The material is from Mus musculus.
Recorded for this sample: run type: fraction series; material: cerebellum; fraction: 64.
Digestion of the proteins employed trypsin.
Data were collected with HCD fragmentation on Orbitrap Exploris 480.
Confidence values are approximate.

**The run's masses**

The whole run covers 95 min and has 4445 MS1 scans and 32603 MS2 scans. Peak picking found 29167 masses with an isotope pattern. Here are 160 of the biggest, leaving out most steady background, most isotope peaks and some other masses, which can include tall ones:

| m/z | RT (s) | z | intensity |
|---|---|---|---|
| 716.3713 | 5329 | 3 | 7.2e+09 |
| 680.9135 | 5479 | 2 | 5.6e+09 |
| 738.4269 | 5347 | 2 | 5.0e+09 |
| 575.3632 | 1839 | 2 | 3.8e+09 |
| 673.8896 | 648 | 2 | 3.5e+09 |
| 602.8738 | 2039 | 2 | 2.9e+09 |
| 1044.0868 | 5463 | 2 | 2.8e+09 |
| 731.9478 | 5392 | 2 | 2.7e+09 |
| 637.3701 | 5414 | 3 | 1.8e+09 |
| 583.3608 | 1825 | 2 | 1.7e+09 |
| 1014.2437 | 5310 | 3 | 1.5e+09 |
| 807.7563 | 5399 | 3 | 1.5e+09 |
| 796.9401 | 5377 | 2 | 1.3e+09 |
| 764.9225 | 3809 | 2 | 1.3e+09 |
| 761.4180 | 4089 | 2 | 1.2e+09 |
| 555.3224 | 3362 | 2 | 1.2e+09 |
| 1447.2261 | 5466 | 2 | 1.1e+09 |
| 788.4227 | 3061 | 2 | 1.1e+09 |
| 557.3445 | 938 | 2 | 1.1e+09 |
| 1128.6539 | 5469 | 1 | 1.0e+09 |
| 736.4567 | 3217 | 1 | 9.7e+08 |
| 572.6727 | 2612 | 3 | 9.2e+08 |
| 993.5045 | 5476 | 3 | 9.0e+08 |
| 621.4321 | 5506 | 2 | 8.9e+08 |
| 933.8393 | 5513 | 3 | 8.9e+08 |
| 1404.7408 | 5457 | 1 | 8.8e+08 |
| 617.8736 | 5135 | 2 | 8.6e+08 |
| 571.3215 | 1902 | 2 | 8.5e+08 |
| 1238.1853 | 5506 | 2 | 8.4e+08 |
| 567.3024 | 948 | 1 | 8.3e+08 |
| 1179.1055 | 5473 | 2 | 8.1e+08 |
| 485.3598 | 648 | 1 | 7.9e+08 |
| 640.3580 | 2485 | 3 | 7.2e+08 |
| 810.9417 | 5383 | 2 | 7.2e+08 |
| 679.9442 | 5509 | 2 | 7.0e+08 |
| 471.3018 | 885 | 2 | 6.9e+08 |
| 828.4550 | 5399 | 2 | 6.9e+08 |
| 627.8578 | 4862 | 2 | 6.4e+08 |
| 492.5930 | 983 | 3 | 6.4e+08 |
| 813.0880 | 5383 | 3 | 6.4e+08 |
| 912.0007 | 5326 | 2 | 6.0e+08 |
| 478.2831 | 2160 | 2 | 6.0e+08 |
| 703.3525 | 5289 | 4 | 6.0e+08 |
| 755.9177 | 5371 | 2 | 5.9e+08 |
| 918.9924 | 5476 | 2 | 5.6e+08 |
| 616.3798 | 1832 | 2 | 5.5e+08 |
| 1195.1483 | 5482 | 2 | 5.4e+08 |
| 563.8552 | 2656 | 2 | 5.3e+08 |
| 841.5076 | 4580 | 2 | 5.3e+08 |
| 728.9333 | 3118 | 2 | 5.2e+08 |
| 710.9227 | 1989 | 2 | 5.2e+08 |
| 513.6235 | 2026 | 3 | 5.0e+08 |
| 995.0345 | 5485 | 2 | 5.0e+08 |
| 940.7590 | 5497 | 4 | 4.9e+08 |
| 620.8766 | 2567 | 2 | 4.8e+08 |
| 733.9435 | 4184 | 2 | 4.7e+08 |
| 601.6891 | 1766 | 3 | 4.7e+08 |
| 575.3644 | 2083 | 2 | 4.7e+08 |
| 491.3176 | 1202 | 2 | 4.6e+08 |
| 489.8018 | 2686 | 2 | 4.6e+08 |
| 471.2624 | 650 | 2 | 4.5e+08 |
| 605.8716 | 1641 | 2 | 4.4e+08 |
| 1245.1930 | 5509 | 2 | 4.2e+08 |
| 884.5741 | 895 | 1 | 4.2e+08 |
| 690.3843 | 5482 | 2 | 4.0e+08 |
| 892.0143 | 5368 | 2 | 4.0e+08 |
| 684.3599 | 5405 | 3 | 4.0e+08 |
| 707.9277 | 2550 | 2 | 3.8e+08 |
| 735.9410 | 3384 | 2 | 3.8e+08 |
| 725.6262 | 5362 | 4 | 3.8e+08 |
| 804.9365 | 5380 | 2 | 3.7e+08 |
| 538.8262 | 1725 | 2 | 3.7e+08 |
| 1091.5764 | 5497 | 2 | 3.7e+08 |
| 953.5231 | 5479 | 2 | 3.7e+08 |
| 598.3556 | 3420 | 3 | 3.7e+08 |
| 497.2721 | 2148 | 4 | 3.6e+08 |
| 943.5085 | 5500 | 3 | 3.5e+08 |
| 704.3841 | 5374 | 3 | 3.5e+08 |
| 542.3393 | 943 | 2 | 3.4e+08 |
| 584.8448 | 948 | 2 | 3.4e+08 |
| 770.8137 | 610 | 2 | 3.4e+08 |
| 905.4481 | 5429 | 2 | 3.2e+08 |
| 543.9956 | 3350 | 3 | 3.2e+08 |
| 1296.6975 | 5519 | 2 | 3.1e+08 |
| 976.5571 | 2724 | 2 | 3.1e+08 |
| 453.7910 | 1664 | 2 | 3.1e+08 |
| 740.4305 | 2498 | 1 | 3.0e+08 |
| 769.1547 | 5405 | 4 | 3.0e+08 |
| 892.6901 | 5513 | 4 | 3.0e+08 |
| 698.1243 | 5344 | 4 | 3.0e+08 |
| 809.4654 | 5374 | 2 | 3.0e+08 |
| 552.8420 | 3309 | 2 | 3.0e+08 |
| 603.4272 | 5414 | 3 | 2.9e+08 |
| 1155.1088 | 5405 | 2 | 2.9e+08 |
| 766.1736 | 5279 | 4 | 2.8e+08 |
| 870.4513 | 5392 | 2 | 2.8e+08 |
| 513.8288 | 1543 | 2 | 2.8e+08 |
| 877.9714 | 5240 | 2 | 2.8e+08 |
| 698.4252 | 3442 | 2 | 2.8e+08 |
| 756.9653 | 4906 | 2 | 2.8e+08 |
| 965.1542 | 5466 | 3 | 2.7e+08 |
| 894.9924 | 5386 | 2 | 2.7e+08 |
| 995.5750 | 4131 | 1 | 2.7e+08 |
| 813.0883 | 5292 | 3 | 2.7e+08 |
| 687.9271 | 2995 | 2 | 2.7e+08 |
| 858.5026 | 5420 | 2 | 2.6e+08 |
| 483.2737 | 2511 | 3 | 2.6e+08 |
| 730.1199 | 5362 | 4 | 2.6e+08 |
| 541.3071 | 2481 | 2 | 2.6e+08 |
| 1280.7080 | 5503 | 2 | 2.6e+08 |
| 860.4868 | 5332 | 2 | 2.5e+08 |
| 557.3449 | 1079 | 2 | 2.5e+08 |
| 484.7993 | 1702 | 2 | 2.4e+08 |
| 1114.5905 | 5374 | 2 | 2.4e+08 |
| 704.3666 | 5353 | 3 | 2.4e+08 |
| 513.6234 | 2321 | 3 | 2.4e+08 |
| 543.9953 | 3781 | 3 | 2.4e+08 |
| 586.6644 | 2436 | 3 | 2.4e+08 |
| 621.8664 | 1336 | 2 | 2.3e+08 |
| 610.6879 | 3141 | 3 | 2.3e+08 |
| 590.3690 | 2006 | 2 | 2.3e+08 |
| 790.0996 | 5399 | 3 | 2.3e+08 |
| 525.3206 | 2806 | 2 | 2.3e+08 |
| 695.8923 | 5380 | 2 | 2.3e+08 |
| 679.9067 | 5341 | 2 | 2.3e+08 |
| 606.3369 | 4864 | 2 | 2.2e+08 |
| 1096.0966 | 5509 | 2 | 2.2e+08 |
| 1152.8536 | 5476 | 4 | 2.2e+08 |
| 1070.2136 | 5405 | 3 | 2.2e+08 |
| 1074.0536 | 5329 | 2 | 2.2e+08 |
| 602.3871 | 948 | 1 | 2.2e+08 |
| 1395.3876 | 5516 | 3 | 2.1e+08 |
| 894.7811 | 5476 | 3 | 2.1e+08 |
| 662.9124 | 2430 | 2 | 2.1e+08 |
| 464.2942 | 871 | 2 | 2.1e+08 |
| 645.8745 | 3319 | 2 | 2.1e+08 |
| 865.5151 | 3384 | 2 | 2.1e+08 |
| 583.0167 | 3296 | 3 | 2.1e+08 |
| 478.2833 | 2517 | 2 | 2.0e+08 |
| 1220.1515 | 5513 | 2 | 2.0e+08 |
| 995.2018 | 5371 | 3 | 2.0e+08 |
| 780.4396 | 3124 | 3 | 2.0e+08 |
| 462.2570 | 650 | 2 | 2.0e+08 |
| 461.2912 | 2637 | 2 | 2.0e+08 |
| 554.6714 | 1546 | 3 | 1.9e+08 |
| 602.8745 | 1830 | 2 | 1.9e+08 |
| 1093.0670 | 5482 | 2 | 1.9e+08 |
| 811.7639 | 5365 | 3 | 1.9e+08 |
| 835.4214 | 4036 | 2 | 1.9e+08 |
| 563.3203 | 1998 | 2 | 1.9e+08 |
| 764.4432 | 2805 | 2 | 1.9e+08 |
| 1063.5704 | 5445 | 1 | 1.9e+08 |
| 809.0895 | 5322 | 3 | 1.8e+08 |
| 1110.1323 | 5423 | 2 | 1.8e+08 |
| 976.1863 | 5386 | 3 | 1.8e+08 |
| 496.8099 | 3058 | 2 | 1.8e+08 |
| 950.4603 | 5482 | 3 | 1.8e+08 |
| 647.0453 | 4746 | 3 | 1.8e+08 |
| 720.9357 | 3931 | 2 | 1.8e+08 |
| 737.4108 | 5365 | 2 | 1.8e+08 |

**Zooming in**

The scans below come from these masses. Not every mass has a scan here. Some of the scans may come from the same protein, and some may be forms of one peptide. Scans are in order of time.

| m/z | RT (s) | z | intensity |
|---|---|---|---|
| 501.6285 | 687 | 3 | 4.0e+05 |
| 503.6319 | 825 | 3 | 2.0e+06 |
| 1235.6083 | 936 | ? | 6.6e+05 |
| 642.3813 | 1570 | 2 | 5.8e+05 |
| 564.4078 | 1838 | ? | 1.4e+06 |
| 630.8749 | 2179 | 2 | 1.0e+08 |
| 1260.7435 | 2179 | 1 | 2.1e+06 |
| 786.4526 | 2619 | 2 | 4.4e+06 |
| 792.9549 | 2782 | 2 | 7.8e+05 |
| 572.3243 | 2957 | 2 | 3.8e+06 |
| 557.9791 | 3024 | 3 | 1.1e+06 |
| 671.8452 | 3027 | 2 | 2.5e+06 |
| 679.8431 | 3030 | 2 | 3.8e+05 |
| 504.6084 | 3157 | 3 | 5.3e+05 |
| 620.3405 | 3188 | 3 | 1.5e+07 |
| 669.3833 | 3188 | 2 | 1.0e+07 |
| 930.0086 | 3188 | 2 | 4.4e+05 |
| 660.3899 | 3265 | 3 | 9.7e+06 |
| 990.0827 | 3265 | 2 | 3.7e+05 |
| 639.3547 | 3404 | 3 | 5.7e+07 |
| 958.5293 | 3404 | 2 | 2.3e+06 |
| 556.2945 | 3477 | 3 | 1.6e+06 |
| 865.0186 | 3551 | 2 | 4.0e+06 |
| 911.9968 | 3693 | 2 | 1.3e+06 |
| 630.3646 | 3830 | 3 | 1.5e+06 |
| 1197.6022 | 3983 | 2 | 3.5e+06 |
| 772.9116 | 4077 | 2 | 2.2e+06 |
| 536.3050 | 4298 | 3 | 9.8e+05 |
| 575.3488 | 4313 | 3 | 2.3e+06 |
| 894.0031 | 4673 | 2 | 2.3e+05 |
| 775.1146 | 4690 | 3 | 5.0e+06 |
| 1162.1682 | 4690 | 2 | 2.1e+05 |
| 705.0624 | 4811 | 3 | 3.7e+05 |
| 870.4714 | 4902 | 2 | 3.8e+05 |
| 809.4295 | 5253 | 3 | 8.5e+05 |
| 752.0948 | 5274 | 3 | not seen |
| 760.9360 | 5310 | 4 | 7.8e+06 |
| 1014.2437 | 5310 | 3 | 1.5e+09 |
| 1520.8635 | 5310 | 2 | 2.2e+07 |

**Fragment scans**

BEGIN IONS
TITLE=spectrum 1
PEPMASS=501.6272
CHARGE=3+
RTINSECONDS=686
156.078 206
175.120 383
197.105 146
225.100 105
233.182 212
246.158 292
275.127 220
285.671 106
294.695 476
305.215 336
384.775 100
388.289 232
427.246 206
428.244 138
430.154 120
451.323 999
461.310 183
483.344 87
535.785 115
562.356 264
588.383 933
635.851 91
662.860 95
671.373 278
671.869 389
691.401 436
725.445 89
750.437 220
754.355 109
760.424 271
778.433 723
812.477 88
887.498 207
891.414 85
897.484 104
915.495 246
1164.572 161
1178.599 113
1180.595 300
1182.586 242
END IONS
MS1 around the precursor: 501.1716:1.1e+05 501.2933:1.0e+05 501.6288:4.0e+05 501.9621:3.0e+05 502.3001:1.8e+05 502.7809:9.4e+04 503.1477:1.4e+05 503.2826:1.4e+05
Fragment assignments:
- 294.695: y2^2
- 305.215: cleaved tag
- 451.323: y1
- 588.383: y2
- 725.445: y3
- 760.424: b4-H2O
- 778.433: b4
- 897.484: b5-H2O
- 915.495: b5
Candidate: [TMTpro]-RAMDHHK[TMTpro]
Confidence: tentative, 55%
Source protein: Proton channel OTOP2 (Otop2, Q80SX5), if the peptide is right

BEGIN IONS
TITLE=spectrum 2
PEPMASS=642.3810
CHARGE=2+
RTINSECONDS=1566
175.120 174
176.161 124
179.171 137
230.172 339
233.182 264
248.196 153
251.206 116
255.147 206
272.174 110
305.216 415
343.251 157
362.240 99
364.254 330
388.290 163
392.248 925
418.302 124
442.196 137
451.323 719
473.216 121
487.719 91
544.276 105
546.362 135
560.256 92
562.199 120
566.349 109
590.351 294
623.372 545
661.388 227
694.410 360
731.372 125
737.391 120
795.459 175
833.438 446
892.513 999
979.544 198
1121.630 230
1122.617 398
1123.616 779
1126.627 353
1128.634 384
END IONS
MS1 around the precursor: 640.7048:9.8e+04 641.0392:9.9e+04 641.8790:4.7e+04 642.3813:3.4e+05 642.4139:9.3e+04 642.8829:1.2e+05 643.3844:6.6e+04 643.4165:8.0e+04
Fragment assignments:
- 305.216: cleaved tag
- 364.254: a1
- 392.248: b1
- 442.196: PTAGD internal
- 451.323: y1
- 566.349: y2
- 590.351: b3
- 623.372: y3
- 661.388: b4
- 694.410: y4
- 795.459: y5
- 833.438: b6
- 892.513: y6
Candidate: [TMTpro]-SPTAGDK[TMTpro]
Confidence: firm, 99%
Source protein: Isoform 2 of Sodium/potassium/calcium exchanger 2 (Slc24a2, Q8BUN9-2) (or a close relative)

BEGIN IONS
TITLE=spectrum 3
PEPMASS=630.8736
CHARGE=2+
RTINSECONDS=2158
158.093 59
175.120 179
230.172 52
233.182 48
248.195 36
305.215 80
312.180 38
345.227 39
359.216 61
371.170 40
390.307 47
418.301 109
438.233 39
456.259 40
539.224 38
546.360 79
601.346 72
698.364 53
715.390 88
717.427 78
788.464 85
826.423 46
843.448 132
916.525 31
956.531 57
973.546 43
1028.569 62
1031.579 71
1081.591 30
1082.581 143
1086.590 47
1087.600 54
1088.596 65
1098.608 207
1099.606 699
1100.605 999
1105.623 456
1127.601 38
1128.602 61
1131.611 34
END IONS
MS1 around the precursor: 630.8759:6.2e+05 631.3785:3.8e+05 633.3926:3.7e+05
Fragment assignments:
- 158.093: y1-NH3
- 175.120: y1
- 305.215: cleaved tag
- 345.227: y3
- 371.170: QNGA internal
- 390.307: a1
- 418.301: b1
- 456.259: y4-NH3
- 546.360: b2
- 601.346: y6
- 698.364: y7-NH3
- 715.390: y7
- 717.427: b4
- 788.464: b5
- 826.423: y8-NH3
- 843.448: y8
- 916.525: b6
- 973.546: b7
Candidate: [TMTpro]-IQNGAQGIR
Confidence: firm, 99%
Source protein: Heterogeneous nuclear ribonucleoprotein H (Hnrnph1, O35737)

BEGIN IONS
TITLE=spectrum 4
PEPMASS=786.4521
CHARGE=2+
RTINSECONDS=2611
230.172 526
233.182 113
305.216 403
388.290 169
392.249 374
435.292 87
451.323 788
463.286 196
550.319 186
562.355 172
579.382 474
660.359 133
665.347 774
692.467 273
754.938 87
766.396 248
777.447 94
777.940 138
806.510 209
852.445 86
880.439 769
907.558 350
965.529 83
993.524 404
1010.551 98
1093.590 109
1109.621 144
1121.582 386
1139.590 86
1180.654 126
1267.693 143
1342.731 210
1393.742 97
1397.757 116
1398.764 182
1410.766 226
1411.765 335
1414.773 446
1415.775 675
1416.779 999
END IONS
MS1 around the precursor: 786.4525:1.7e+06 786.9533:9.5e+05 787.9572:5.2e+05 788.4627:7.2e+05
Fragment assignments:
- 305.216: cleaved tag
- 392.249: b1
- 435.292: a2
- 451.323: y1
- 463.286: b2
- 550.319: b3
- 562.355: y2-NH3
- 579.382: y2
- 665.347: b4
- 692.467: y3
- 766.396: b5
- 777.447: prec-H2O^2
- 777.940: prec-NH3^2
- 806.510: y4
- 852.445: a6
- 880.439: b6
- 907.558: y5
- 965.529: a7
- 993.524: b7
- 1093.590: a8
- 1109.621: y7
- 1121.582: b8
- 1180.654: y8
Candidate: [TMTpro]-SASDTNLQK[TMTpro]
Confidence: firm, 99%
Source protein: Bridge-like lipid transfer protein family member 3B (Bltp3b, A2RSJ4)

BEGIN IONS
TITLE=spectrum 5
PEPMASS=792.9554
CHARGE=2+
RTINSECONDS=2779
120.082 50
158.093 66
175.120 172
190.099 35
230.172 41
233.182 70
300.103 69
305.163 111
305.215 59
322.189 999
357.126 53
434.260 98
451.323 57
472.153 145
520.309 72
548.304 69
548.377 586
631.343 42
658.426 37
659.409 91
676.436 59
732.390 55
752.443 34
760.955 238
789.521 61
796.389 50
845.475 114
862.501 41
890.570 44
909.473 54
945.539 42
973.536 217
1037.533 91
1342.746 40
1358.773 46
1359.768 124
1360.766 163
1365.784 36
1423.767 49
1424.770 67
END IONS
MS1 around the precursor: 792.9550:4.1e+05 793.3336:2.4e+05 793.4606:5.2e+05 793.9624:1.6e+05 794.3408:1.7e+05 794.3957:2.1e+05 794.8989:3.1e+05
Fragment assignments:
- 305.215: cleaved tag
- 434.260: b1
- 451.323: y1
- 520.309: a2
- 548.304: b2
- 548.377: y2
- 631.343: b3-CH4SO
- 658.426: y3-H2O
- 659.409: y3-NH3
- 676.436: y3
- 732.390: b4-CH4SO
- 760.955: prec-CH4SO^2
- 789.521: y4
- 796.389: b4
- 845.475: b5-CH4SO
- 890.570: y5
- 909.473: b5
- 973.536: b6-CH4SO
- 1037.533: b6
Candidate: [TMTpro]-ENM[Oxidation]TLQPK[TMTpro]
Confidence: firm, 99%
Source protein: DNA topoisomerase 2-beta (Top2b, Q64511)

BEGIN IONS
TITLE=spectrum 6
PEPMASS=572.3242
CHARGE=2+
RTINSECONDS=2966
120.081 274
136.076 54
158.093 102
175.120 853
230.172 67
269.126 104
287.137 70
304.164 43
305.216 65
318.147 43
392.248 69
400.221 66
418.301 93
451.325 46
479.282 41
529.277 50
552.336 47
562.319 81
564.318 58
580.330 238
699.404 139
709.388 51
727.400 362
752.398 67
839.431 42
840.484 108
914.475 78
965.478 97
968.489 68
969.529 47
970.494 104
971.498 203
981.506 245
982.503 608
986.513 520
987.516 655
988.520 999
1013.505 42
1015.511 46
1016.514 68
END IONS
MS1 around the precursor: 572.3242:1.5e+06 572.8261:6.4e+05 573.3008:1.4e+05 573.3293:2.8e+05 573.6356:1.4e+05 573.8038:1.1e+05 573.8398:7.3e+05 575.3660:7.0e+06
Fragment assignments:
- 120.081: imm F
- 158.093: y1-NH3
- 175.120: y1
- 287.137: y2-NH3
- 304.164: y2
- 305.216: cleaved tag
- 392.248: b1
- 400.221: y3-NH3
- 479.282: b2
- 552.336: a3
- 562.319: b3-H2O
- 564.318: y4
- 580.330: b3
- 699.404: a4
- 709.388: b4-H2O
- 727.400: b4
- 752.398: y6
- 840.484: b5
- 969.529: b6
Candidate: [TMTpro]-SSTFLER
Confidence: firm, 99%
Source protein: Electrogenic sodium bicarbonate cotransporter 1 (Slc4a4, O88343)

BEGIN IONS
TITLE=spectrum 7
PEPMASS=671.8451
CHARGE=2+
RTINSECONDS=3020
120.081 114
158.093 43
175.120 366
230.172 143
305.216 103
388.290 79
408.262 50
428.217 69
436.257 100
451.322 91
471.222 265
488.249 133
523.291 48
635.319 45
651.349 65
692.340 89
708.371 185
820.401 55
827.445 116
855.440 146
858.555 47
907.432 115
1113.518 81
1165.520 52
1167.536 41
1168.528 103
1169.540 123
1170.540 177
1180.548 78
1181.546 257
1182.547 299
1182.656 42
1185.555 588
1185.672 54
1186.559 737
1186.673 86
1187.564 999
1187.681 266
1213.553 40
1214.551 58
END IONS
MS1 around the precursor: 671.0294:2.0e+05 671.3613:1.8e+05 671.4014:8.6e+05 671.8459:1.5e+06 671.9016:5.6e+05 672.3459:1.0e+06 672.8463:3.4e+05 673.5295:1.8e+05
Fragment assignments:
- 120.081: imm F
- 158.093: y1-NH3
- 175.120: y1
- 305.216: cleaved tag
- 408.262: a1
- 436.257: b1
- 471.222: y4-NH3
- 488.249: y4
- 523.291: b2
- 635.319: y5
- 651.349: b3
- 692.340: y6
- 708.371: b4
- 820.401: y7
- 827.445: a5
- 855.440: b5
- 907.432: y8
Candidate: [TMTpro]-MSQGFPSER
Confidence: firm, 99%
Source protein: Eukaryotic translation initiation factor 4 gamma 3 (Eif4g3, Q80XI3)

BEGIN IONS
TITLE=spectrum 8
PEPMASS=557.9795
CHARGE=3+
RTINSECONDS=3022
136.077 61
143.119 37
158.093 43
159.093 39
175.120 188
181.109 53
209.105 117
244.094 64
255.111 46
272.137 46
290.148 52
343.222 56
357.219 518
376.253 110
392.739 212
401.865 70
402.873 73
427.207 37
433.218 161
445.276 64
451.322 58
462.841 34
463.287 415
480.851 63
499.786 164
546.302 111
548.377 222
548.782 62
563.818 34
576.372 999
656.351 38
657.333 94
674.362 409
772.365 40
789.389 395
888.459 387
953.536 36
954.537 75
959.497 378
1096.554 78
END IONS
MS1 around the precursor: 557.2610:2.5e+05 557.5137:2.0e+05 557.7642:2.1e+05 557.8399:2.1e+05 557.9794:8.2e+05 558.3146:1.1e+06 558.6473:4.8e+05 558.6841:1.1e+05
Fragment assignments:
- 158.093: y1-NH3
- 175.120: y1
- 181.109: HA-CO internal
- 209.105: HA internal
- 244.094: DQ internal
- 272.137: y2-NH3
- 357.219: b4^2
- 376.253: b1
- 392.739: b5^2
- 433.218: y4
- 445.276: b2-H2O
- 463.287: b2
- 499.786: b7^2
- 546.302: y5
- 548.377: a3
- 548.782: y10^2
- 563.818: b8^2
- 576.372: b3
- 656.351: y6-H2O
- 657.333: y6-NH3
- 674.362: y6
- 772.365: y7-NH3
- 789.389: y7
- 888.459: y8
- 959.497: y9
- 1096.554: y10
Candidate: [TMTpro]-ASIHAVDQLGSNR
Confidence: firm, 99%
Source protein: Ankyrin repeat domain-containing protein 26 (Ankrd26, Q811D2)

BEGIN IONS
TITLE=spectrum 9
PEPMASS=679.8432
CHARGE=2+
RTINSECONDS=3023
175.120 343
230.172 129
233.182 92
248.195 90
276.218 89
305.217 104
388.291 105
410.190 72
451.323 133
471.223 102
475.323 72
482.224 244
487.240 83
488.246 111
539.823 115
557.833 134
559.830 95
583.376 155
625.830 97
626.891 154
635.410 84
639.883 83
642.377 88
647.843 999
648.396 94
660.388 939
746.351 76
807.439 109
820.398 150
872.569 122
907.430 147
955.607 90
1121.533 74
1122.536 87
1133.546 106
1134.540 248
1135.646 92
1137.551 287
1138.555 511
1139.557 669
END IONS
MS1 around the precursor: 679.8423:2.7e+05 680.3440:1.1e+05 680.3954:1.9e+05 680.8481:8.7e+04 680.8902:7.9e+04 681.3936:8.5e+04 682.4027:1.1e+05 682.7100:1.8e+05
Against scan 7, this peptide measures about 16.00 Da heavier. Recurring here: that scan's y1, y4, y7 and y8.
Fragment assignments:
- 175.120: y1
- 305.217: cleaved tag
- 471.223: y4-NH3
- 488.246: y4
- 647.843: prec-CH4SO^2
- 820.398: y7
- 907.430: y8
Candidate: [TMTpro]-M[Oxidation]SQGFPSER
Confidence: good, 90%
Source protein: Eukaryotic translation initiation factor 4 gamma 3 (Eif4g3, Q80XI3)

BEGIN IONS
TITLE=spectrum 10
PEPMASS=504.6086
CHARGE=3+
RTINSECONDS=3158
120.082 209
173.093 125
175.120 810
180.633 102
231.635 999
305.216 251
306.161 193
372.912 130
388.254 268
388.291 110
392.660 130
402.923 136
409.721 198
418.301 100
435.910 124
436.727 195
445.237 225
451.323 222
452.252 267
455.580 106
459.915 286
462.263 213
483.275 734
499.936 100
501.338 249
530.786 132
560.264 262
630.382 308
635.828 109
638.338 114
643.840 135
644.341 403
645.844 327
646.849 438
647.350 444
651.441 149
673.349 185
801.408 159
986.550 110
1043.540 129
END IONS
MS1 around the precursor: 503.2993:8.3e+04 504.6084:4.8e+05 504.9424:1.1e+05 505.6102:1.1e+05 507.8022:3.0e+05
Fragment assignments:
- 175.120: y1
- 231.635: y3^2
- 305.216: cleaved tag
- 409.721: y6^2
- 445.237: y3-NH3
- 452.252: b1
- 462.263: y3
- 483.275: prec-CH4SO^3
- 501.338: b2-CH4SO
- 530.786: y8^2
- 560.264: y4-NH3
- 630.382: b3-CH4SO
- 673.349: y5-NH3
- 801.408: y6-NH3
- 986.550: b6-CH4SO
- 1043.540: y8-NH3
Candidate: [TMTpro]-M[Oxidation]LEQLDMRR
Confidence: firm, 98%
Source protein: ATP-dependent RNA helicase DDX39A (Ddx39a, Q8VDW0) (or a close relative)

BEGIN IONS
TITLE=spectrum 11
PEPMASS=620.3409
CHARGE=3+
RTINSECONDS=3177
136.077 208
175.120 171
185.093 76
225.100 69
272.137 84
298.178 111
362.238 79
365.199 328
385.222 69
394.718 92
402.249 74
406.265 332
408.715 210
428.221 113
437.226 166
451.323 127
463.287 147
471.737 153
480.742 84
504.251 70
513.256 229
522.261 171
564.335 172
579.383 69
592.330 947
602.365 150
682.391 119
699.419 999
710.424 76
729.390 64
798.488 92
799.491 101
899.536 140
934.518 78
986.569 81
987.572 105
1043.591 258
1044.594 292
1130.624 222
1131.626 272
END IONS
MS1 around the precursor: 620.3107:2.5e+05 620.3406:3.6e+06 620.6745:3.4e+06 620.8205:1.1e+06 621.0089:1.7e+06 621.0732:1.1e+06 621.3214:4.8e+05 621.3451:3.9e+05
Fragment assignments:
- 175.120: y1
- 185.093: PS internal
- 225.100: HS internal
- 272.137: y2-NH3
- 298.178: TVP internal
- 362.238: b1
- 365.199: b4^2
- 385.222: y3-NH3
- 402.249: y3
- 408.715: b5^2
- 428.221: b6-H2O^2
- 437.226: b6^2
- 463.287: b2
- 471.737: b7-H2O^2
- 480.742: b7^2
- 522.261: b8-H2O^2
- 564.335: a3
- 592.330: b3
- 602.365: y5
- 682.391: y6-NH3
- 699.419: y6
- 729.390: b4
- 798.488: y7
- 899.536: y8
- 986.569: y9
- 1043.591: y10
- 1044.594: y10 M+1
- 1130.624: y11
- 1131.626: y11 M+1
Candidate: [TMTpro]-GTEHSGSTVPSILNR
Confidence: firm, 99%
Source protein: V-type proton ATPase 116 kDa subunit a 1 (Atp6v0a1, Q9Z1G4)

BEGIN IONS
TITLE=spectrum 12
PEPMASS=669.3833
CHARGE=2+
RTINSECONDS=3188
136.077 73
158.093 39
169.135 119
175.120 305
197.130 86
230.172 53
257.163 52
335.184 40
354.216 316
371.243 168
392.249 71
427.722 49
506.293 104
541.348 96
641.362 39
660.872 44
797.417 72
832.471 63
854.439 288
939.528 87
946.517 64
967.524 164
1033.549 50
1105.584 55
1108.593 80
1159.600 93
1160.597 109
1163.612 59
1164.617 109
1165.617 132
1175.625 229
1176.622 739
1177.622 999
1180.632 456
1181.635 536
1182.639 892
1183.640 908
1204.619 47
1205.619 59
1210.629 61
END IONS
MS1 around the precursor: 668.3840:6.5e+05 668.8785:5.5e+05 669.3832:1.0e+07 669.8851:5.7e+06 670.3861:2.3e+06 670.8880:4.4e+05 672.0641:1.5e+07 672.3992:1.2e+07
Fragment assignments:
- 136.077: imm Y
- 158.093: y1-NH3
- 175.120: y1
- 257.163: y2-NH3
- 354.216: y3-NH3
- 371.243: y3
- 392.249: b1
- 506.293: b2
- 541.348: y5
- 641.362: a3
- 660.872: prec-NH3^2
- 797.417: b4
- 832.471: y7
- 854.439: b5
- 939.528: a6
- 946.517: y8
- 967.524: b6
Candidate: [TMTpro]-SNYQGLPVR
Confidence: firm, 99%
Source protein: SRSF protein kinase 2 (Srpk2, O54781)

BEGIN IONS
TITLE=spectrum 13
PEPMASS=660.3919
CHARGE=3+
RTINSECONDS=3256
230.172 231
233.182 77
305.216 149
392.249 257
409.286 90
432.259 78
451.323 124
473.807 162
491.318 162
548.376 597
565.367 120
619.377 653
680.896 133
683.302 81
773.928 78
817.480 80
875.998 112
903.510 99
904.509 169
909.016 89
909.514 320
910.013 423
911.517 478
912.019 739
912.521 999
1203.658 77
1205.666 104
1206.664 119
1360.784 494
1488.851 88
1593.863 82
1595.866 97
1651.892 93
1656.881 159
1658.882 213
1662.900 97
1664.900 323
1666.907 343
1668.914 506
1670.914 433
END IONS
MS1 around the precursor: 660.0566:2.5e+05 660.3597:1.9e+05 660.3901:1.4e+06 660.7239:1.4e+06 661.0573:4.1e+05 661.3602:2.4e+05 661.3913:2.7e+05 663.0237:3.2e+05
Fragment assignments:
- 305.216: cleaved tag
- 392.249: b1
- 409.286: y4^2
- 451.323: y1
- 473.807: y5^2
- 491.318: b2
- 548.376: y2
- 619.377: b3
- 680.896: y9^2
- 817.480: b5
- 904.509: b6
- 1360.784: y9
- 1488.851: y10
Candidate: [TMTpro]-SVQPTSEERIPK[TMTpro]
Confidence: firm, 99%
Source protein: Septin-9 (Septin9, Q80UG5)

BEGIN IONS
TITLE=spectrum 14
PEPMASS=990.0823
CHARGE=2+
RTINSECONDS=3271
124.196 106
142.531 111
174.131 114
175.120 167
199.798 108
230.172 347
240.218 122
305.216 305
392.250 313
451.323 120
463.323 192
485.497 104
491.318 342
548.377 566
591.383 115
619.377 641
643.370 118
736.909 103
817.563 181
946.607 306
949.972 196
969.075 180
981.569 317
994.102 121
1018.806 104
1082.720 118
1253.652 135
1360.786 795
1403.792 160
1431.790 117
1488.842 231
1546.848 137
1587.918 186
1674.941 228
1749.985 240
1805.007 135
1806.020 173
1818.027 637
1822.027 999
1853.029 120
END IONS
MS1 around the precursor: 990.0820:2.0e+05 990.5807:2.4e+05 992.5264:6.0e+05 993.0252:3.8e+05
Same neutral mass as scan 13, in a different charge state and at about the same time. Shared peaks include that scan's b1, b2, b3, y1, y2, y9 and y10.
Fragment assignments:
- 305.216: cleaved tag
- 392.250: b1
- 451.323: y1
- 463.323: a2
- 491.318: b2
- 548.377: y2
- 591.383: a3
- 619.377: b3
- 817.563: y4
- 946.607: y5
- 981.569: prec-NH3^2
- 1360.786: y9
- 1403.792: a10
- 1431.790: b10
- 1488.842: y10
- 1587.918: y11
Candidate: [TMTpro]-SVQPTSEERIPK[TMTpro]
Confidence: firm, 99%
Source protein: Septin-9 (Septin9, Q80UG5)

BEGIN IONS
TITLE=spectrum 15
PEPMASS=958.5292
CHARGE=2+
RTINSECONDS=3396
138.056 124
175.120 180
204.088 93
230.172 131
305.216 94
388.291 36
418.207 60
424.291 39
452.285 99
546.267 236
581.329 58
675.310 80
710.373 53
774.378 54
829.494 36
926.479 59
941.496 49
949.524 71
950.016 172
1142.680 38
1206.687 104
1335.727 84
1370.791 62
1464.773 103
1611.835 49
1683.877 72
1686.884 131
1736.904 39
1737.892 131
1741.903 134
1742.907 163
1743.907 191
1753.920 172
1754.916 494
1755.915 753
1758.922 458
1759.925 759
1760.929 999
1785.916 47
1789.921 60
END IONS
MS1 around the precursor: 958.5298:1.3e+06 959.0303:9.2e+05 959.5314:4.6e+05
Fragment assignments:
- 175.120: y1
- 305.216: cleaved tag
- 418.207: y4
- 424.291: a1
- 452.285: b1
- 546.267: y5
- 581.329: b2
- 675.310: y6
- 710.373: b3
- 774.378: y7
- 949.524: prec-H2O^2
- 950.016: prec-NH3^2
- 1142.680: b4
- 1206.687: y8
- 1335.727: y9
- 1370.791: b6
- 1464.773: y10
Candidate: [TMTpro]-FEEK[TMTpro]VEQGGER
Confidence: firm, 99%
Source protein: Electrogenic sodium bicarbonate cotransporter 1 (Slc4a4, O88343)

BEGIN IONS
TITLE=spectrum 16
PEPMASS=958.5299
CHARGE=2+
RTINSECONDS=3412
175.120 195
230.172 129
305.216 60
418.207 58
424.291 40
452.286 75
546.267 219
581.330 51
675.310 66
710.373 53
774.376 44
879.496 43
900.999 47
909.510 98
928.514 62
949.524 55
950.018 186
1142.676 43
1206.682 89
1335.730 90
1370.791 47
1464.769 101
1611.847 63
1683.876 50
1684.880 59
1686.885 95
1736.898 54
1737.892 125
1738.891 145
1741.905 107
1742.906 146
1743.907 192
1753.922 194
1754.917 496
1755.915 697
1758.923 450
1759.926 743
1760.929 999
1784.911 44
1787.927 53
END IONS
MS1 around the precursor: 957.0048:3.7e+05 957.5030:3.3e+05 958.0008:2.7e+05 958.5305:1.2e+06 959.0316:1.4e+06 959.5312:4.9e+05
The same precursor as scan 15 and at about the same time. The peaks in common include that scan's y1, y4, y5, y6, y7, y8, y9 and y10.
Fragment assignments:
- 175.120: y1
- 305.216: cleaved tag
- 418.207: y4
- 424.291: a1
- 452.286: b1
- 546.267: y5
- 581.330: b2
- 675.310: y6
- 710.373: b3
- 774.376: y7
- 949.524: prec-H2O^2
- 950.018: prec-NH3^2
- 1142.676: b4
- 1206.682: y8
- 1335.730: y9
- 1370.791: b6
- 1464.769: y10
Candidate: [TMTpro]-FEEK[TMTpro]VEQGGER
Confidence: firm, 99%
Source protein: Electrogenic sodium bicarbonate cotransporter 1 (Slc4a4, O88343)

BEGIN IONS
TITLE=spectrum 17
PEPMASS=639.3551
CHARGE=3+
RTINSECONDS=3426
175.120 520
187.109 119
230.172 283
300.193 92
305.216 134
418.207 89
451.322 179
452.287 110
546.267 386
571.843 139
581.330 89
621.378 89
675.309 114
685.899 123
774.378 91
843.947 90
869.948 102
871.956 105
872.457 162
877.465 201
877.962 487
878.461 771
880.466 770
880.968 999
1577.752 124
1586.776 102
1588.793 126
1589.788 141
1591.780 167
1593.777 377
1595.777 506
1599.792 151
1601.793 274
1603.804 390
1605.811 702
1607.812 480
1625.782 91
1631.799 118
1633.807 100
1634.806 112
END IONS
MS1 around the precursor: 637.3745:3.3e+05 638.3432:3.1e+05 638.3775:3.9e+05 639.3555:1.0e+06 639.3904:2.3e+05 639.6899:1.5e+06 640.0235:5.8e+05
The same neutral mass as scan 15, in a different charge state and at about the same time. The peaks in common include that scan's b1, b2, y1, y4, y5, y6 and y7.
Fragment assignments:
- 175.120: y1
- 305.216: cleaved tag
- 418.207: y4
- 452.287: b1
- 546.267: y5
- 571.843: b4^2
- 581.330: b2
- 621.378: b5^2
- 675.309: y6
- 685.899: b6^2
- 774.378: y7
Candidate: [TMTpro]-FEEK[TMTpro]VEQGGER
Confidence: firm, 99%
Source protein: Electrogenic sodium bicarbonate cotransporter 1 (Slc4a4, O88343)

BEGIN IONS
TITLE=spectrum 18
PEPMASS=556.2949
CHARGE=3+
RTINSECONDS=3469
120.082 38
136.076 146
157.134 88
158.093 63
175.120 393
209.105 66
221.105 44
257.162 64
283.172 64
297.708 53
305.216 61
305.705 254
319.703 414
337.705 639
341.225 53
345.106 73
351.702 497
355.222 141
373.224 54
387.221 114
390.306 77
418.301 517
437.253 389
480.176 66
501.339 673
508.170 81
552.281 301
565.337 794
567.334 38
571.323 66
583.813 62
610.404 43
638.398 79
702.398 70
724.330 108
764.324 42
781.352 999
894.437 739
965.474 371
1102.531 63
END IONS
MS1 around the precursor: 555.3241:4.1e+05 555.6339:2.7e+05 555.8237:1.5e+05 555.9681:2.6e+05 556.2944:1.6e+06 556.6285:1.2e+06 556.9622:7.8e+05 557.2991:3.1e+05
Fragment assignments:
- 136.076: imm Y
- 158.093: y1-NH3
- 175.120: y1
- 209.105: HA internal
- 257.162: y2-NH3
- 305.216: cleaved tag
- 345.106: GGDD internal
- 351.702: b3^2
- 387.221: b4^2
- 390.306: a1
- 418.301: b1
- 437.253: y3
- 501.339: b2-CH4SO
- 552.281: y4
- 565.337: b2
- 638.398: b3-CH4SO
- 702.398: b3
- 724.330: y6
- 764.324: y7-NH3
- 781.352: y7
- 894.437: y8
- 965.474: y9
- 1102.531: y10
Candidate: [TMTpro]-LM[Oxidation]HAIGGDDYVR
Confidence: firm, 99%
Source protein: Prenylcysteine oxidase 1 (Pcyox1, Q9CQF9)

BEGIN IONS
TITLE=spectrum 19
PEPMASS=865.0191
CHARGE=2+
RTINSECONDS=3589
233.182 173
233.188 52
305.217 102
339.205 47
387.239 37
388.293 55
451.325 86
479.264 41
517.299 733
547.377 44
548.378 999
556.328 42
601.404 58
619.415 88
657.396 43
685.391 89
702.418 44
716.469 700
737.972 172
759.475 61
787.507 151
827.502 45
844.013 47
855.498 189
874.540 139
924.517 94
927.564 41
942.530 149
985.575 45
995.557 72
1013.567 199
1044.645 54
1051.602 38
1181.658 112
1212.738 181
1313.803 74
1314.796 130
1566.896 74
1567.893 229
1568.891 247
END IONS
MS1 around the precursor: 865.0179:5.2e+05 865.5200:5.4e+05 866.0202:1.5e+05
Fragment assignments:
- 305.217: cleaved tag
- 451.325: y1
- 548.378: y2
- 601.404: y3-H2O
- 619.415: y3
- 716.469: y4
- 737.972: y9^2
- 759.475: PAK[TMTpro]SA internal
- 787.507: y5
- 827.502: a5
- 855.498: b5
- 874.540: y6
- 924.517: b6-H2O
- 942.530: b6
- 985.575: a7
- 995.557: b7-H2O
- 1013.567: b7
- 1181.658: b9
Candidate: [Acetyl]-PDPAK[TMTpro]SAPAPK[TMTpro]
Confidence: firm, 99%
Source protein: Histone H2B type 2-B (H2bc18, Q64525)

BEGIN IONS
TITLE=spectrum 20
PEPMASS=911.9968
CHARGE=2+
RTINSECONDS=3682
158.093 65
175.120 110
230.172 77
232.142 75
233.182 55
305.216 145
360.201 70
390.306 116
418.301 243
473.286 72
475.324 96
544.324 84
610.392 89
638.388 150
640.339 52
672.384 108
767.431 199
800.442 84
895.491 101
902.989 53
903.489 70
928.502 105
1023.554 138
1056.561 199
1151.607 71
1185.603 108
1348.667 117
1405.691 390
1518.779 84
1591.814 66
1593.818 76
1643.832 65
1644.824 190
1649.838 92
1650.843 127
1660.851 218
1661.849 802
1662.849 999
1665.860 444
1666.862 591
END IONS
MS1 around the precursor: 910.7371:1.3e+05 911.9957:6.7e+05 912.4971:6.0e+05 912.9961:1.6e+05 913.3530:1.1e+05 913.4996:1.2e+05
Fragment assignments:
- 158.093: y1-NH3
- 175.120: y1
- 232.142: y2
- 305.216: cleaved tag
- 360.201: y3
- 390.306: a1
- 418.301: b1
- 473.286: y4
- 475.324: b2
- 544.324: y5
- 610.392: a3
- 638.388: b3
- 672.384: y6
- 767.431: b4
- 800.442: y7
- 895.491: b5
- 902.989: prec-H2O^2
- 903.489: prec-NH3^2
- 928.502: y8
- 1023.554: b6
- 1056.561: y9
- 1151.607: b7
- 1185.603: y10
- 1348.667: y11
- 1405.691: y12
Candidate: [TMTpro]-LGYEQQQQALQGR
Confidence: firm, 99%
Source protein: Retinoic acid-induced protein 1 (Rai1, Q61818)

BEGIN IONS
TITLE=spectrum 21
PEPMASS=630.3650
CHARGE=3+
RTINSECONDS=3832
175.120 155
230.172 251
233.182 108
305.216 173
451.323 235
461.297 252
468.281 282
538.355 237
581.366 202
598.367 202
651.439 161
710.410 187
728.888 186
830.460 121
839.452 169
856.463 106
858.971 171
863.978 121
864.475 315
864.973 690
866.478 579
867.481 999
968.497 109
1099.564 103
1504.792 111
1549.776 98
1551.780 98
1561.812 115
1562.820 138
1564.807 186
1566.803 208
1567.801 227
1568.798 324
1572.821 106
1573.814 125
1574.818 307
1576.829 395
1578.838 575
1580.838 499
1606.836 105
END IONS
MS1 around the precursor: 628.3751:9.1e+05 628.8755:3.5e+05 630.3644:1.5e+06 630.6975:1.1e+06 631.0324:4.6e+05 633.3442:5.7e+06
Fragment assignments:
- 305.216: cleaved tag
- 451.323: y1
- 461.297: y5^2
- 468.281: b1
- 538.355: y2
- 581.366: b2
- 651.439: y3
- 710.410: b3
- 839.452: b4
- 968.497: b5
Candidate: [TMTpro]-YIEEENRLSK[TMTpro]
Confidence: firm, 99%
Source protein: Multiple C2 and transmembrane domain-containing protein 1 (Mctp1, E9PV86)

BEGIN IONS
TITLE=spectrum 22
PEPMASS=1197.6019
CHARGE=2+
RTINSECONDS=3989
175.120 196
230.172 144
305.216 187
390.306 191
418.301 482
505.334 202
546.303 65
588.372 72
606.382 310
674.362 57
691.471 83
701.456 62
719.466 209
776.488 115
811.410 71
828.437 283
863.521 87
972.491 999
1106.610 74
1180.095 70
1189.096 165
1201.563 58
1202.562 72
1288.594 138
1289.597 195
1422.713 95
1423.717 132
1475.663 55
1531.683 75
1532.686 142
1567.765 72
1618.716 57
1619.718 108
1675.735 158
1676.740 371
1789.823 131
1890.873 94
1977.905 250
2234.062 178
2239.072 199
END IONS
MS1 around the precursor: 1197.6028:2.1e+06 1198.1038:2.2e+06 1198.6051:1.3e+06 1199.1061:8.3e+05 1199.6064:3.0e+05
Fragment assignments:
- 175.120: y1
- 305.216: cleaved tag
- 390.306: a1
- 418.301: b1
- 505.334: b2
- 546.303: y6
- 588.372: b3-H2O
- 606.382: b3
- 674.362: y8
- 691.471: a4
- 701.456: b4-H2O
- 719.466: b4
- 776.488: b5
- 811.410: y10-NH3
- 828.437: y10
- 863.521: b6
- 972.491: y12
- 1106.610: b9
- 1189.096: prec-NH3^2
- 1201.563: y15
- 1202.562: y15 M+1
- 1288.594: y16
- 1289.597: y16 M+1
- 1422.713: b13
- 1423.717: b13 M+1
- 1531.683: y19
- 1618.716: y20
- 1619.718: y20 M+1
- 1675.735: y21
Candidate: [TMTpro]-LSTLGSGGESGGDGSPGGAGATAAR
Confidence: firm, 99%
Source protein: Membrane-associated progesterone receptor component 2 (Pgrmc2, Q80UU9)

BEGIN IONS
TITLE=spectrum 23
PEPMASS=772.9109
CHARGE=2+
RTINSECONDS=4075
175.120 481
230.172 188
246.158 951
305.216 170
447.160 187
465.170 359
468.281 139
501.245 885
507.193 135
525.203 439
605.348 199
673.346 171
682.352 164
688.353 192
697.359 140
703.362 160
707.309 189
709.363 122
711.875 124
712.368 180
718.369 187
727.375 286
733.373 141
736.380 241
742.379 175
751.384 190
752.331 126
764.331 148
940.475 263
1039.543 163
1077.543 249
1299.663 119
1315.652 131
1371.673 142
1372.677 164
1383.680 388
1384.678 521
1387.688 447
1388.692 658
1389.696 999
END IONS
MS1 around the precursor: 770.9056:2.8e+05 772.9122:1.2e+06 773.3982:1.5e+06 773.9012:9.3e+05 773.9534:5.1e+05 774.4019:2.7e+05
Fragment assignments:
- 175.120: y1
- 305.216: cleaved tag
- 468.281: b1
- 605.348: y5
- 940.475: b6
- 1039.543: b7
- 1077.543: y10
Candidate: [TMTpro]-YAQGSEVLMSR
Confidence: good, 90%
Source protein: Xylosyl- and glucuronyltransferase LARGE1 (Large1, Q9Z1M7)

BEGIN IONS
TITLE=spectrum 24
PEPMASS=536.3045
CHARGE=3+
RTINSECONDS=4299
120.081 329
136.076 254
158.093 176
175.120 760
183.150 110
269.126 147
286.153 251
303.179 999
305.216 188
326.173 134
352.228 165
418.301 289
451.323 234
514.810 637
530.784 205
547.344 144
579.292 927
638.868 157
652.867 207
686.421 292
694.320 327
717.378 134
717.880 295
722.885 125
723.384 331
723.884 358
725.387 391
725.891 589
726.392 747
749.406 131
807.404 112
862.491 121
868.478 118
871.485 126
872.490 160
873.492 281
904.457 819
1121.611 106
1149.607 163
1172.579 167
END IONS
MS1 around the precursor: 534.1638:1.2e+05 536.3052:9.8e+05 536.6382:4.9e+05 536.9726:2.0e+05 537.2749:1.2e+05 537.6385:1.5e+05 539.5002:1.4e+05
Fragment assignments:
- 120.081: imm F
- 158.093: y1-NH3
- 175.120: y1
- 286.153: y2-NH3
- 303.179: y2
- 305.216: cleaved tag
- 326.173: PLD internal
- 352.228: b3^2
- 418.301: b1
- 514.810: b6^2
- 530.784: y8^2
- 547.344: b2
- 579.292: y4
- 652.867: b8^2
- 686.421: b3-NH3
- 694.320: y5
- 807.404: y6
- 904.457: y7
- 1172.579: y9-NH3
Candidate: [TMTpro]-LERPLDFEQR
Confidence: firm, 99%
Source protein: Protocadherin-16 (Dchs1, E9PVD3)

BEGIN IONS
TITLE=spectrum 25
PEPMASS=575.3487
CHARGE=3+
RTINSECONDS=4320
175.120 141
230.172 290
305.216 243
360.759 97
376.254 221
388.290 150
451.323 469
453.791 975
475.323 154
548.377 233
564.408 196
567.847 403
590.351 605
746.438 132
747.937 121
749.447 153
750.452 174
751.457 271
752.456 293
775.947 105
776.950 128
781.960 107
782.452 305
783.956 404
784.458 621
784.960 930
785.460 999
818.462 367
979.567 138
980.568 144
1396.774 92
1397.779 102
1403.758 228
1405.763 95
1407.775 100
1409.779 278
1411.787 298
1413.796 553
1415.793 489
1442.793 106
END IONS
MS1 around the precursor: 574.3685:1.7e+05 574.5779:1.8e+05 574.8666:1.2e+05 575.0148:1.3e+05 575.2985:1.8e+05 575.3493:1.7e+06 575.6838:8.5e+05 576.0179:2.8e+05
Fragment assignments:
- 305.216: cleaved tag
- 360.759: y3^2
- 376.254: b1
- 451.323: y1
- 453.791: y5^2
- 475.323: b2
- 564.408: y2
- 567.847: y7^2
- 590.351: b3
- 818.462: b5
Candidate: [TMTpro]-AVDIDGERIK[TMTpro]
Confidence: firm, 99%
Source protein: Ras-related protein Rab-33B (Rab33b, O35963)

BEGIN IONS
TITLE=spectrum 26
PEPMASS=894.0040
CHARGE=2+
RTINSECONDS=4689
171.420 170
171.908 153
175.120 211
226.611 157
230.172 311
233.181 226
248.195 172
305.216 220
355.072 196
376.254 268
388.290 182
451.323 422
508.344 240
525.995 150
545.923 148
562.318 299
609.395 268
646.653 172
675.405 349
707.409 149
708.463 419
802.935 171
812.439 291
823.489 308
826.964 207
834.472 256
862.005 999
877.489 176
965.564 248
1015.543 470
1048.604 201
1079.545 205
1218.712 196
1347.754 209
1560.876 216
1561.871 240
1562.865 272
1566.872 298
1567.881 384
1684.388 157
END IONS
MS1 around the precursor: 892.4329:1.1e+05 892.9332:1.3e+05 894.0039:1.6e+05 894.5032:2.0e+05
Fragment assignments:
- 305.216: cleaved tag
- 376.254: b1
- 451.323: y1
- 508.344: y2
- 562.318: b3
- 609.395: y3
- 675.405: b4
- 708.463: y4
- 823.489: y5
- 862.005: prec-CH4SO^2
- 965.564: y7
- 1015.543: b8-CH4SO
- 1048.604: y8-CH4SO
- 1079.545: b8
- 1218.712: y10-CH4SO
- 1347.754: y11-CH4SO
Candidate: [TMTpro]-AEGLM[Oxidation]AADVTGK[TMTpro]
Confidence: firm, 99%
Source protein: Multiple C2 and transmembrane domain-containing protein 1 (Mctp1, E9PV86)

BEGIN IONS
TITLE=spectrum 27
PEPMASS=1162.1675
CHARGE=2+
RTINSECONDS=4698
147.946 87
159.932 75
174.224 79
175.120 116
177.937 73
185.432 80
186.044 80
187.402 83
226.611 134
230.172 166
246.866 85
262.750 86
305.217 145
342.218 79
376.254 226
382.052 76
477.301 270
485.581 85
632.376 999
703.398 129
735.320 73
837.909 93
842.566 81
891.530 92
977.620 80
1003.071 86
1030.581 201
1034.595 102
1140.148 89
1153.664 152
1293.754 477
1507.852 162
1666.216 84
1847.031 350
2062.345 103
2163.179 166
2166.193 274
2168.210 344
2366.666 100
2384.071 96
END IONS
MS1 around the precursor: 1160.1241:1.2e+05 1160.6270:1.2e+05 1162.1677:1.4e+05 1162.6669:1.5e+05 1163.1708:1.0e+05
Fragment assignments:
- 175.120: y1
- 305.217: cleaved tag
- 376.254: b1
- 477.301: b2
- 632.376: y6
- 703.398: b4
- 1030.581: b7
- 1293.754: y9
- 1507.852: y11
- 1847.031: y14
Candidate: [TMTpro]-ATPEIVDNK[TMTpro]DGTVTVR
Confidence: good, 90%
Source protein: Filamin-B (Flnb, Q80X90)

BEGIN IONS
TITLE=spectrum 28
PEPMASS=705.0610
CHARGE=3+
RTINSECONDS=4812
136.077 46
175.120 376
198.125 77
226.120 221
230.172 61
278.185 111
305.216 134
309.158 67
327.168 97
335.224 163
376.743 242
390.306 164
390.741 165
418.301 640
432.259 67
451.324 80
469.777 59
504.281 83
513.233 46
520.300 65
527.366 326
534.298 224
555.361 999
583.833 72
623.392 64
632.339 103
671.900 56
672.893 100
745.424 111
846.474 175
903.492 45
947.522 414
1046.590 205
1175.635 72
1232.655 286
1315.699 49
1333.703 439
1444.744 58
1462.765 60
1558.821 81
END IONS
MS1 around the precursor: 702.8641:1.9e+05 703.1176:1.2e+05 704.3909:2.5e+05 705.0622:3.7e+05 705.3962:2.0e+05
Fragment assignments:
- 175.120: y1
- 198.125: PQ-CO internal
- 226.120: PQ internal
- 278.185: b2^2
- 305.216: cleaved tag
- 309.158: PQT-H2O internal
- 327.168: PQT internal
- 390.306: a1
- 390.741: b4^2
- 418.301: b1
- 432.259: b5-H2O^2
- 469.777: b6^2
- 504.281: y4
- 513.233: PQTGE internal
- 527.366: a2
- 534.298: b7^2
- 555.361: b2
- 583.833: b8^2
- 632.339: y5
- 745.424: y6
- 846.474: y7
- 947.522: y8
- 1046.590: y9
- 1175.635: y10
- 1232.655: y11
- 1315.699: y12-H2O
- 1333.703: y12
- 1444.744: y13-NH3
- 1558.821: y14
Candidate: [TMTpro]-IHPQTGEVTTLQTLDR
Confidence: firm, 99%
Source protein: Protocadherin-16 (Dchs1, E9PVD3)

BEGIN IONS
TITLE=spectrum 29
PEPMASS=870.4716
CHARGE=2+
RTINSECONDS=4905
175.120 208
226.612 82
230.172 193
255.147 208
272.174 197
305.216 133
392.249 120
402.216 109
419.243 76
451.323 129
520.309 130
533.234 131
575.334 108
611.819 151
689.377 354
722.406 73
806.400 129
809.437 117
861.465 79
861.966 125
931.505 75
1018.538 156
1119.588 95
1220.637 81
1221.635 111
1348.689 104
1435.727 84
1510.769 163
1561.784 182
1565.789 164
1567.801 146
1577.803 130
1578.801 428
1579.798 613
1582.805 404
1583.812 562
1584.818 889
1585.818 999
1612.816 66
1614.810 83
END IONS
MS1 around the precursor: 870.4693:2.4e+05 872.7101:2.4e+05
Fragment assignments:
- 175.120: y1
- 255.147: y2-NH3
- 272.174: y2
- 305.216: cleaved tag
- 392.249: b1
- 402.216: y3-NH3
- 419.243: y3
- 520.309: b2
- 575.334: y5
- 689.377: y6
- 722.406: b4
- 809.437: b5
- 861.465: prec-H2O^2
- 861.966: prec-NH3^2
- 931.505: y8
- 1018.538: y9
- 1119.588: y10
- 1220.637: y11
- 1221.635: y11 M+1
- 1348.689: y12
Candidate: [TMTpro]-SQTTSLENGVFPR
Confidence: firm, 99%
Source protein: Folliculin-interacting protein 1 (Fnip1, Q68FD7)

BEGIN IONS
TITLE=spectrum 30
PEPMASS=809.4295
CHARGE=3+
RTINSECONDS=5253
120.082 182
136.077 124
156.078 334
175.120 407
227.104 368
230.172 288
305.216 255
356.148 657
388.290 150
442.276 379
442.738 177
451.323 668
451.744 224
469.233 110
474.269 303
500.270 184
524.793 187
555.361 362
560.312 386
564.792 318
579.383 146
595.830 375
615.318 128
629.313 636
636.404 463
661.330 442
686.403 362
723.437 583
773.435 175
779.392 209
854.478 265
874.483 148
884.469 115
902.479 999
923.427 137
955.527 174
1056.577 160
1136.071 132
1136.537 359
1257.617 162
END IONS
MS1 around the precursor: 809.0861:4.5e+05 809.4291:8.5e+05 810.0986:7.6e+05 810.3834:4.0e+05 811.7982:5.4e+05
Fragment assignments:
- 227.104: EP internal
- 305.216: cleaved tag
- 356.148: EPE internal
- 442.276: b1
- 442.738: b5-H2O^2
- 451.323: y1
- 451.744: b5^2
- 469.233: PEEI internal
- 500.270: b6^2
- 555.361: b2
- 564.792: b7^2
- 579.383: y2
- 629.313: b8^2
- 636.404: y3
- 686.403: b3
- 723.437: y4
- 773.435: b4
- 854.478: y5
- 874.483: a5
- 884.469: b5-H2O
- 902.479: b5
- 955.527: y6
- 1056.577: y7
- 1257.617: b8
Candidate: [TMTpro]-HIMSEPEEITTMSGQK[TMTpro]
Confidence: firm, 99%
Source protein: Cleavage and polyadenylation specificity factor subunit 3 (Cpsf3, Q9QXK7)

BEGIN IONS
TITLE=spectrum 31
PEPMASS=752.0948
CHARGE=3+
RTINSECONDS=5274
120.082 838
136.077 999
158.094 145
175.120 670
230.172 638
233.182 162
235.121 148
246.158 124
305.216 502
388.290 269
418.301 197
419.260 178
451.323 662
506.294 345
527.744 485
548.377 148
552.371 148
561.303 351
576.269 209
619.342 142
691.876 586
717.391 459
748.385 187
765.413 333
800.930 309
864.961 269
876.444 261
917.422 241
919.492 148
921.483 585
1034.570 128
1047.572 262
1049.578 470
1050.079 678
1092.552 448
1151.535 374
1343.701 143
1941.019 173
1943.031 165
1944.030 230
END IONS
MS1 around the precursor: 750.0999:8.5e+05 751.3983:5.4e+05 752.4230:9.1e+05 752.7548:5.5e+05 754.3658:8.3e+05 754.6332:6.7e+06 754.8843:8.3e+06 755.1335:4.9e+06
Fragment assignments:
- 158.094: y1-NH3
- 175.120: y1
- 305.216: cleaved tag
- 418.301: b1
Candidate: [TMTpro]-LSEGEK[TMTpro]EQISEQLR
Confidence: tentative, 60%
Source protein: Microtubule-actin cross-linking factor 1, isoforms 1/2/3/4 (Macf1, Q9QXZ0), if the peptide is right

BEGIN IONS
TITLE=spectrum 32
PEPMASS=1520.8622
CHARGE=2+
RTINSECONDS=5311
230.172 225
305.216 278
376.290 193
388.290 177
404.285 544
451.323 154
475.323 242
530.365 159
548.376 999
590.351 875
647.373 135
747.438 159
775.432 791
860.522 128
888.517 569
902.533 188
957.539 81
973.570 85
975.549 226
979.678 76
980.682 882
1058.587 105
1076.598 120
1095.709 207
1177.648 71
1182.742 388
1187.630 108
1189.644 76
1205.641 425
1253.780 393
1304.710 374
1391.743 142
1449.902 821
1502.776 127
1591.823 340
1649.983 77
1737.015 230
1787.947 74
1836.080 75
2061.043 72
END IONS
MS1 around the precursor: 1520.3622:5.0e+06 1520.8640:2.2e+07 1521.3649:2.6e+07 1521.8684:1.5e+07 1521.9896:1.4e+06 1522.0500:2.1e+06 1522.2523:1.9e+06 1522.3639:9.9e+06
Fragment assignments:
- 305.216: cleaved tag
- 376.290: a1
- 404.285: b1
- 451.323: y1
- 475.323: b2
- 530.365: y2-H2O
- 548.376: y2
- 590.351: b3
- 647.373: b4
- 747.438: a5
- 775.432: b5
- 860.522: a6
- 888.517: b6
- 902.533: PVASDK[TMTpro] internal
- 957.539: b7-H2O
- 975.549: b7
- 980.682: y3
- 1058.587: b8-H2O
- 1076.598: b8
- 1095.709: y4
- 1177.648: a9
- 1182.742: y5
- 1187.630: b9-H2O
- 1205.641: b9
- 1253.780: y6
- 1304.710: b10
- 1391.743: b11
- 1449.902: y8
- 1502.776: b12-H2O
- 1591.823: b13
- 1649.983: y10
- 1737.015: y11
- 1787.947: b15
- 1836.080: y12
- 2061.043: b18
Candidate: [TMTpro]-VADGQISTEVSEAPVASDK[TMTpro]PK[TMTpro]
Confidence: firm, 99%
Source protein: Sodium- and chloride-dependent GABA transporter 1 (Slc6a1, P31648)

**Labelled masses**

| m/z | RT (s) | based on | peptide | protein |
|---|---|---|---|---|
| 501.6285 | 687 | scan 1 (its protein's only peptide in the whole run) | [TMTpro]-RAMDHHK[TMTpro] (uncertain) | Otop2, if the peptide is right (rests on one peptide) |
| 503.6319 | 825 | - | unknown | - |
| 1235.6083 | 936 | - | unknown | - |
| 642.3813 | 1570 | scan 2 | [TMTpro]-SPTAGDK[TMTpro] | Slc24a2 (or a close relative) |
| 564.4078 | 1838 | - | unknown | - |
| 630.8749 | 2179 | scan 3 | [TMTpro]-IQNGAQGIR | Hnrnph1 |
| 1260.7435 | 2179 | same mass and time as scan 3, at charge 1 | [TMTpro]-IQNGAQGIR | Hnrnph1 |
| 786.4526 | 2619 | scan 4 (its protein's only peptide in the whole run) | [TMTpro]-SASDTNLQK[TMTpro] | Bltp3b (rests on one peptide) |
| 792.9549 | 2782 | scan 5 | [TMTpro]-ENM[Oxidation]TLQPK[TMTpro] | Top2b |
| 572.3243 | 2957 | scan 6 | [TMTpro]-SSTFLER | Slc4a4 |
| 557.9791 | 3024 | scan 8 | [TMTpro]-ASIHAVDQLGSNR | Ankrd26 |
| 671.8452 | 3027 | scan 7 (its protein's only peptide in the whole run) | [TMTpro]-MSQGFPSER | Eif4g3 (rests on one peptide) |
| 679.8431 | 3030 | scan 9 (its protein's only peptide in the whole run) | [TMTpro]-M[Oxidation]SQGFPSER | Eif4g3 (rests on one peptide) |
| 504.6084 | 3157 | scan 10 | [TMTpro]-M[Oxidation]LEQLDMRR | Ddx39a (or a close relative) |
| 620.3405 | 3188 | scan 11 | [TMTpro]-GTEHSGSTVPSILNR | Atp6v0a1 |
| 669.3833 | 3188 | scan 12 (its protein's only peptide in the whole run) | [TMTpro]-SNYQGLPVR | Srpk2 (rests on one peptide) |
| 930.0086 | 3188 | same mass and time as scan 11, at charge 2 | [TMTpro]-GTEHSGSTVPSILNR | Atp6v0a1 |
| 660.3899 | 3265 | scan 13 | [TMTpro]-SVQPTSEERIPK[TMTpro] | Septin9 |
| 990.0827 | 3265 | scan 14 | [TMTpro]-SVQPTSEERIPK[TMTpro] | Septin9 |
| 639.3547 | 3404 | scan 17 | [TMTpro]-FEEK[TMTpro]VEQGGER | Slc4a4 |
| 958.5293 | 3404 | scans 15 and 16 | [TMTpro]-FEEK[TMTpro]VEQGGER | Slc4a4 |
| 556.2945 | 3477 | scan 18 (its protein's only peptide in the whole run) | [TMTpro]-LM[Oxidation]HAIGGDDYVR | Pcyox1 (rests on one peptide) |
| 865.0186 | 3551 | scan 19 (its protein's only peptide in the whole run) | [Acetyl]-PDPAK[TMTpro]SAPAPK[TMTpro] | H2bc18 (rests on one peptide) |
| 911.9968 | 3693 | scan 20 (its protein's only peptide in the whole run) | [TMTpro]-LGYEQQQQALQGR | Rai1 (rests on one peptide) |
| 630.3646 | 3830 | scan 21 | [TMTpro]-YIEEENRLSK[TMTpro] | Mctp1 |
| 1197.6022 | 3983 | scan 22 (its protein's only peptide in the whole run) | [TMTpro]-LSTLGSGGESGGDGSPGGAGATAAR | Pgrmc2 (rests on one peptide) |
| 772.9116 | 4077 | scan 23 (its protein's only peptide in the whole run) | [TMTpro]-YAQGSEVLMSR | Large1 (rests on one peptide) |
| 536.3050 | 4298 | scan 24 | [TMTpro]-LERPLDFEQR | Dchs1 |
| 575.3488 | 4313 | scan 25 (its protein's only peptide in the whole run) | [TMTpro]-AVDIDGERIK[TMTpro] | Rab33b (rests on one peptide) |
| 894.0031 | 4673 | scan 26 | [TMTpro]-AEGLM[Oxidation]AADVTGK[TMTpro] | Mctp1 |
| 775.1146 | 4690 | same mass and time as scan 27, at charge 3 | [TMTpro]-ATPEIVDNK[TMTpro]DGTVTVR | Flnb |
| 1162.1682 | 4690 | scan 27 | [TMTpro]-ATPEIVDNK[TMTpro]DGTVTVR | Flnb |
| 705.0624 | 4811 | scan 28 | [TMTpro]-IHPQTGEVTTLQTLDR | Dchs1 |
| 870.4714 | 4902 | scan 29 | [TMTpro]-SQTTSLENGVFPR | Fnip1 |
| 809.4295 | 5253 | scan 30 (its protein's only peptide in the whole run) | [TMTpro]-HIMSEPEEITTMSGQK[TMTpro] | Cpsf3 (rests on one peptide) |
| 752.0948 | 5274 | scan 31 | [TMTpro]-LSEGEK[TMTpro]EQISEQLR (uncertain) | Macf1, if the peptide is right |
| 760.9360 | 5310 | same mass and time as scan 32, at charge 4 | [TMTpro]-VADGQISTEVSEAPVASDK[TMTpro]PK[TMTpro] | Slc6a1 |
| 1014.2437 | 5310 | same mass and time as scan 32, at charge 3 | [TMTpro]-VADGQISTEVSEAPVASDK[TMTpro]PK[TMTpro] | Slc6a1 |
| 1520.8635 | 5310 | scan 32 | [TMTpro]-VADGQISTEVSEAPVASDK[TMTpro]PK[TMTpro] | Slc6a1 |

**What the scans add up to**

- Scans 6, 15, 16 and 17: 2 peptides of Electrogenic sodium bicarbonate cotransporter 1 (Slc4a4, O88343). These scans cover residues 134-144 and 1069-1075 of its 1079 residues.
- Scans 21 and 26: 2 peptides of Multiple C2 and transmembrane domain-containing protein 1 (Mctp1, E9PV86). These scans cover residues 587-598 and 714-723 of its 951 residues.
- Scans 24 and 28: 2 peptides of Protocadherin-16 (Dchs1, E9PVD3). These scans cover residues 310-319 and 1150-1165 of its 3291 residues.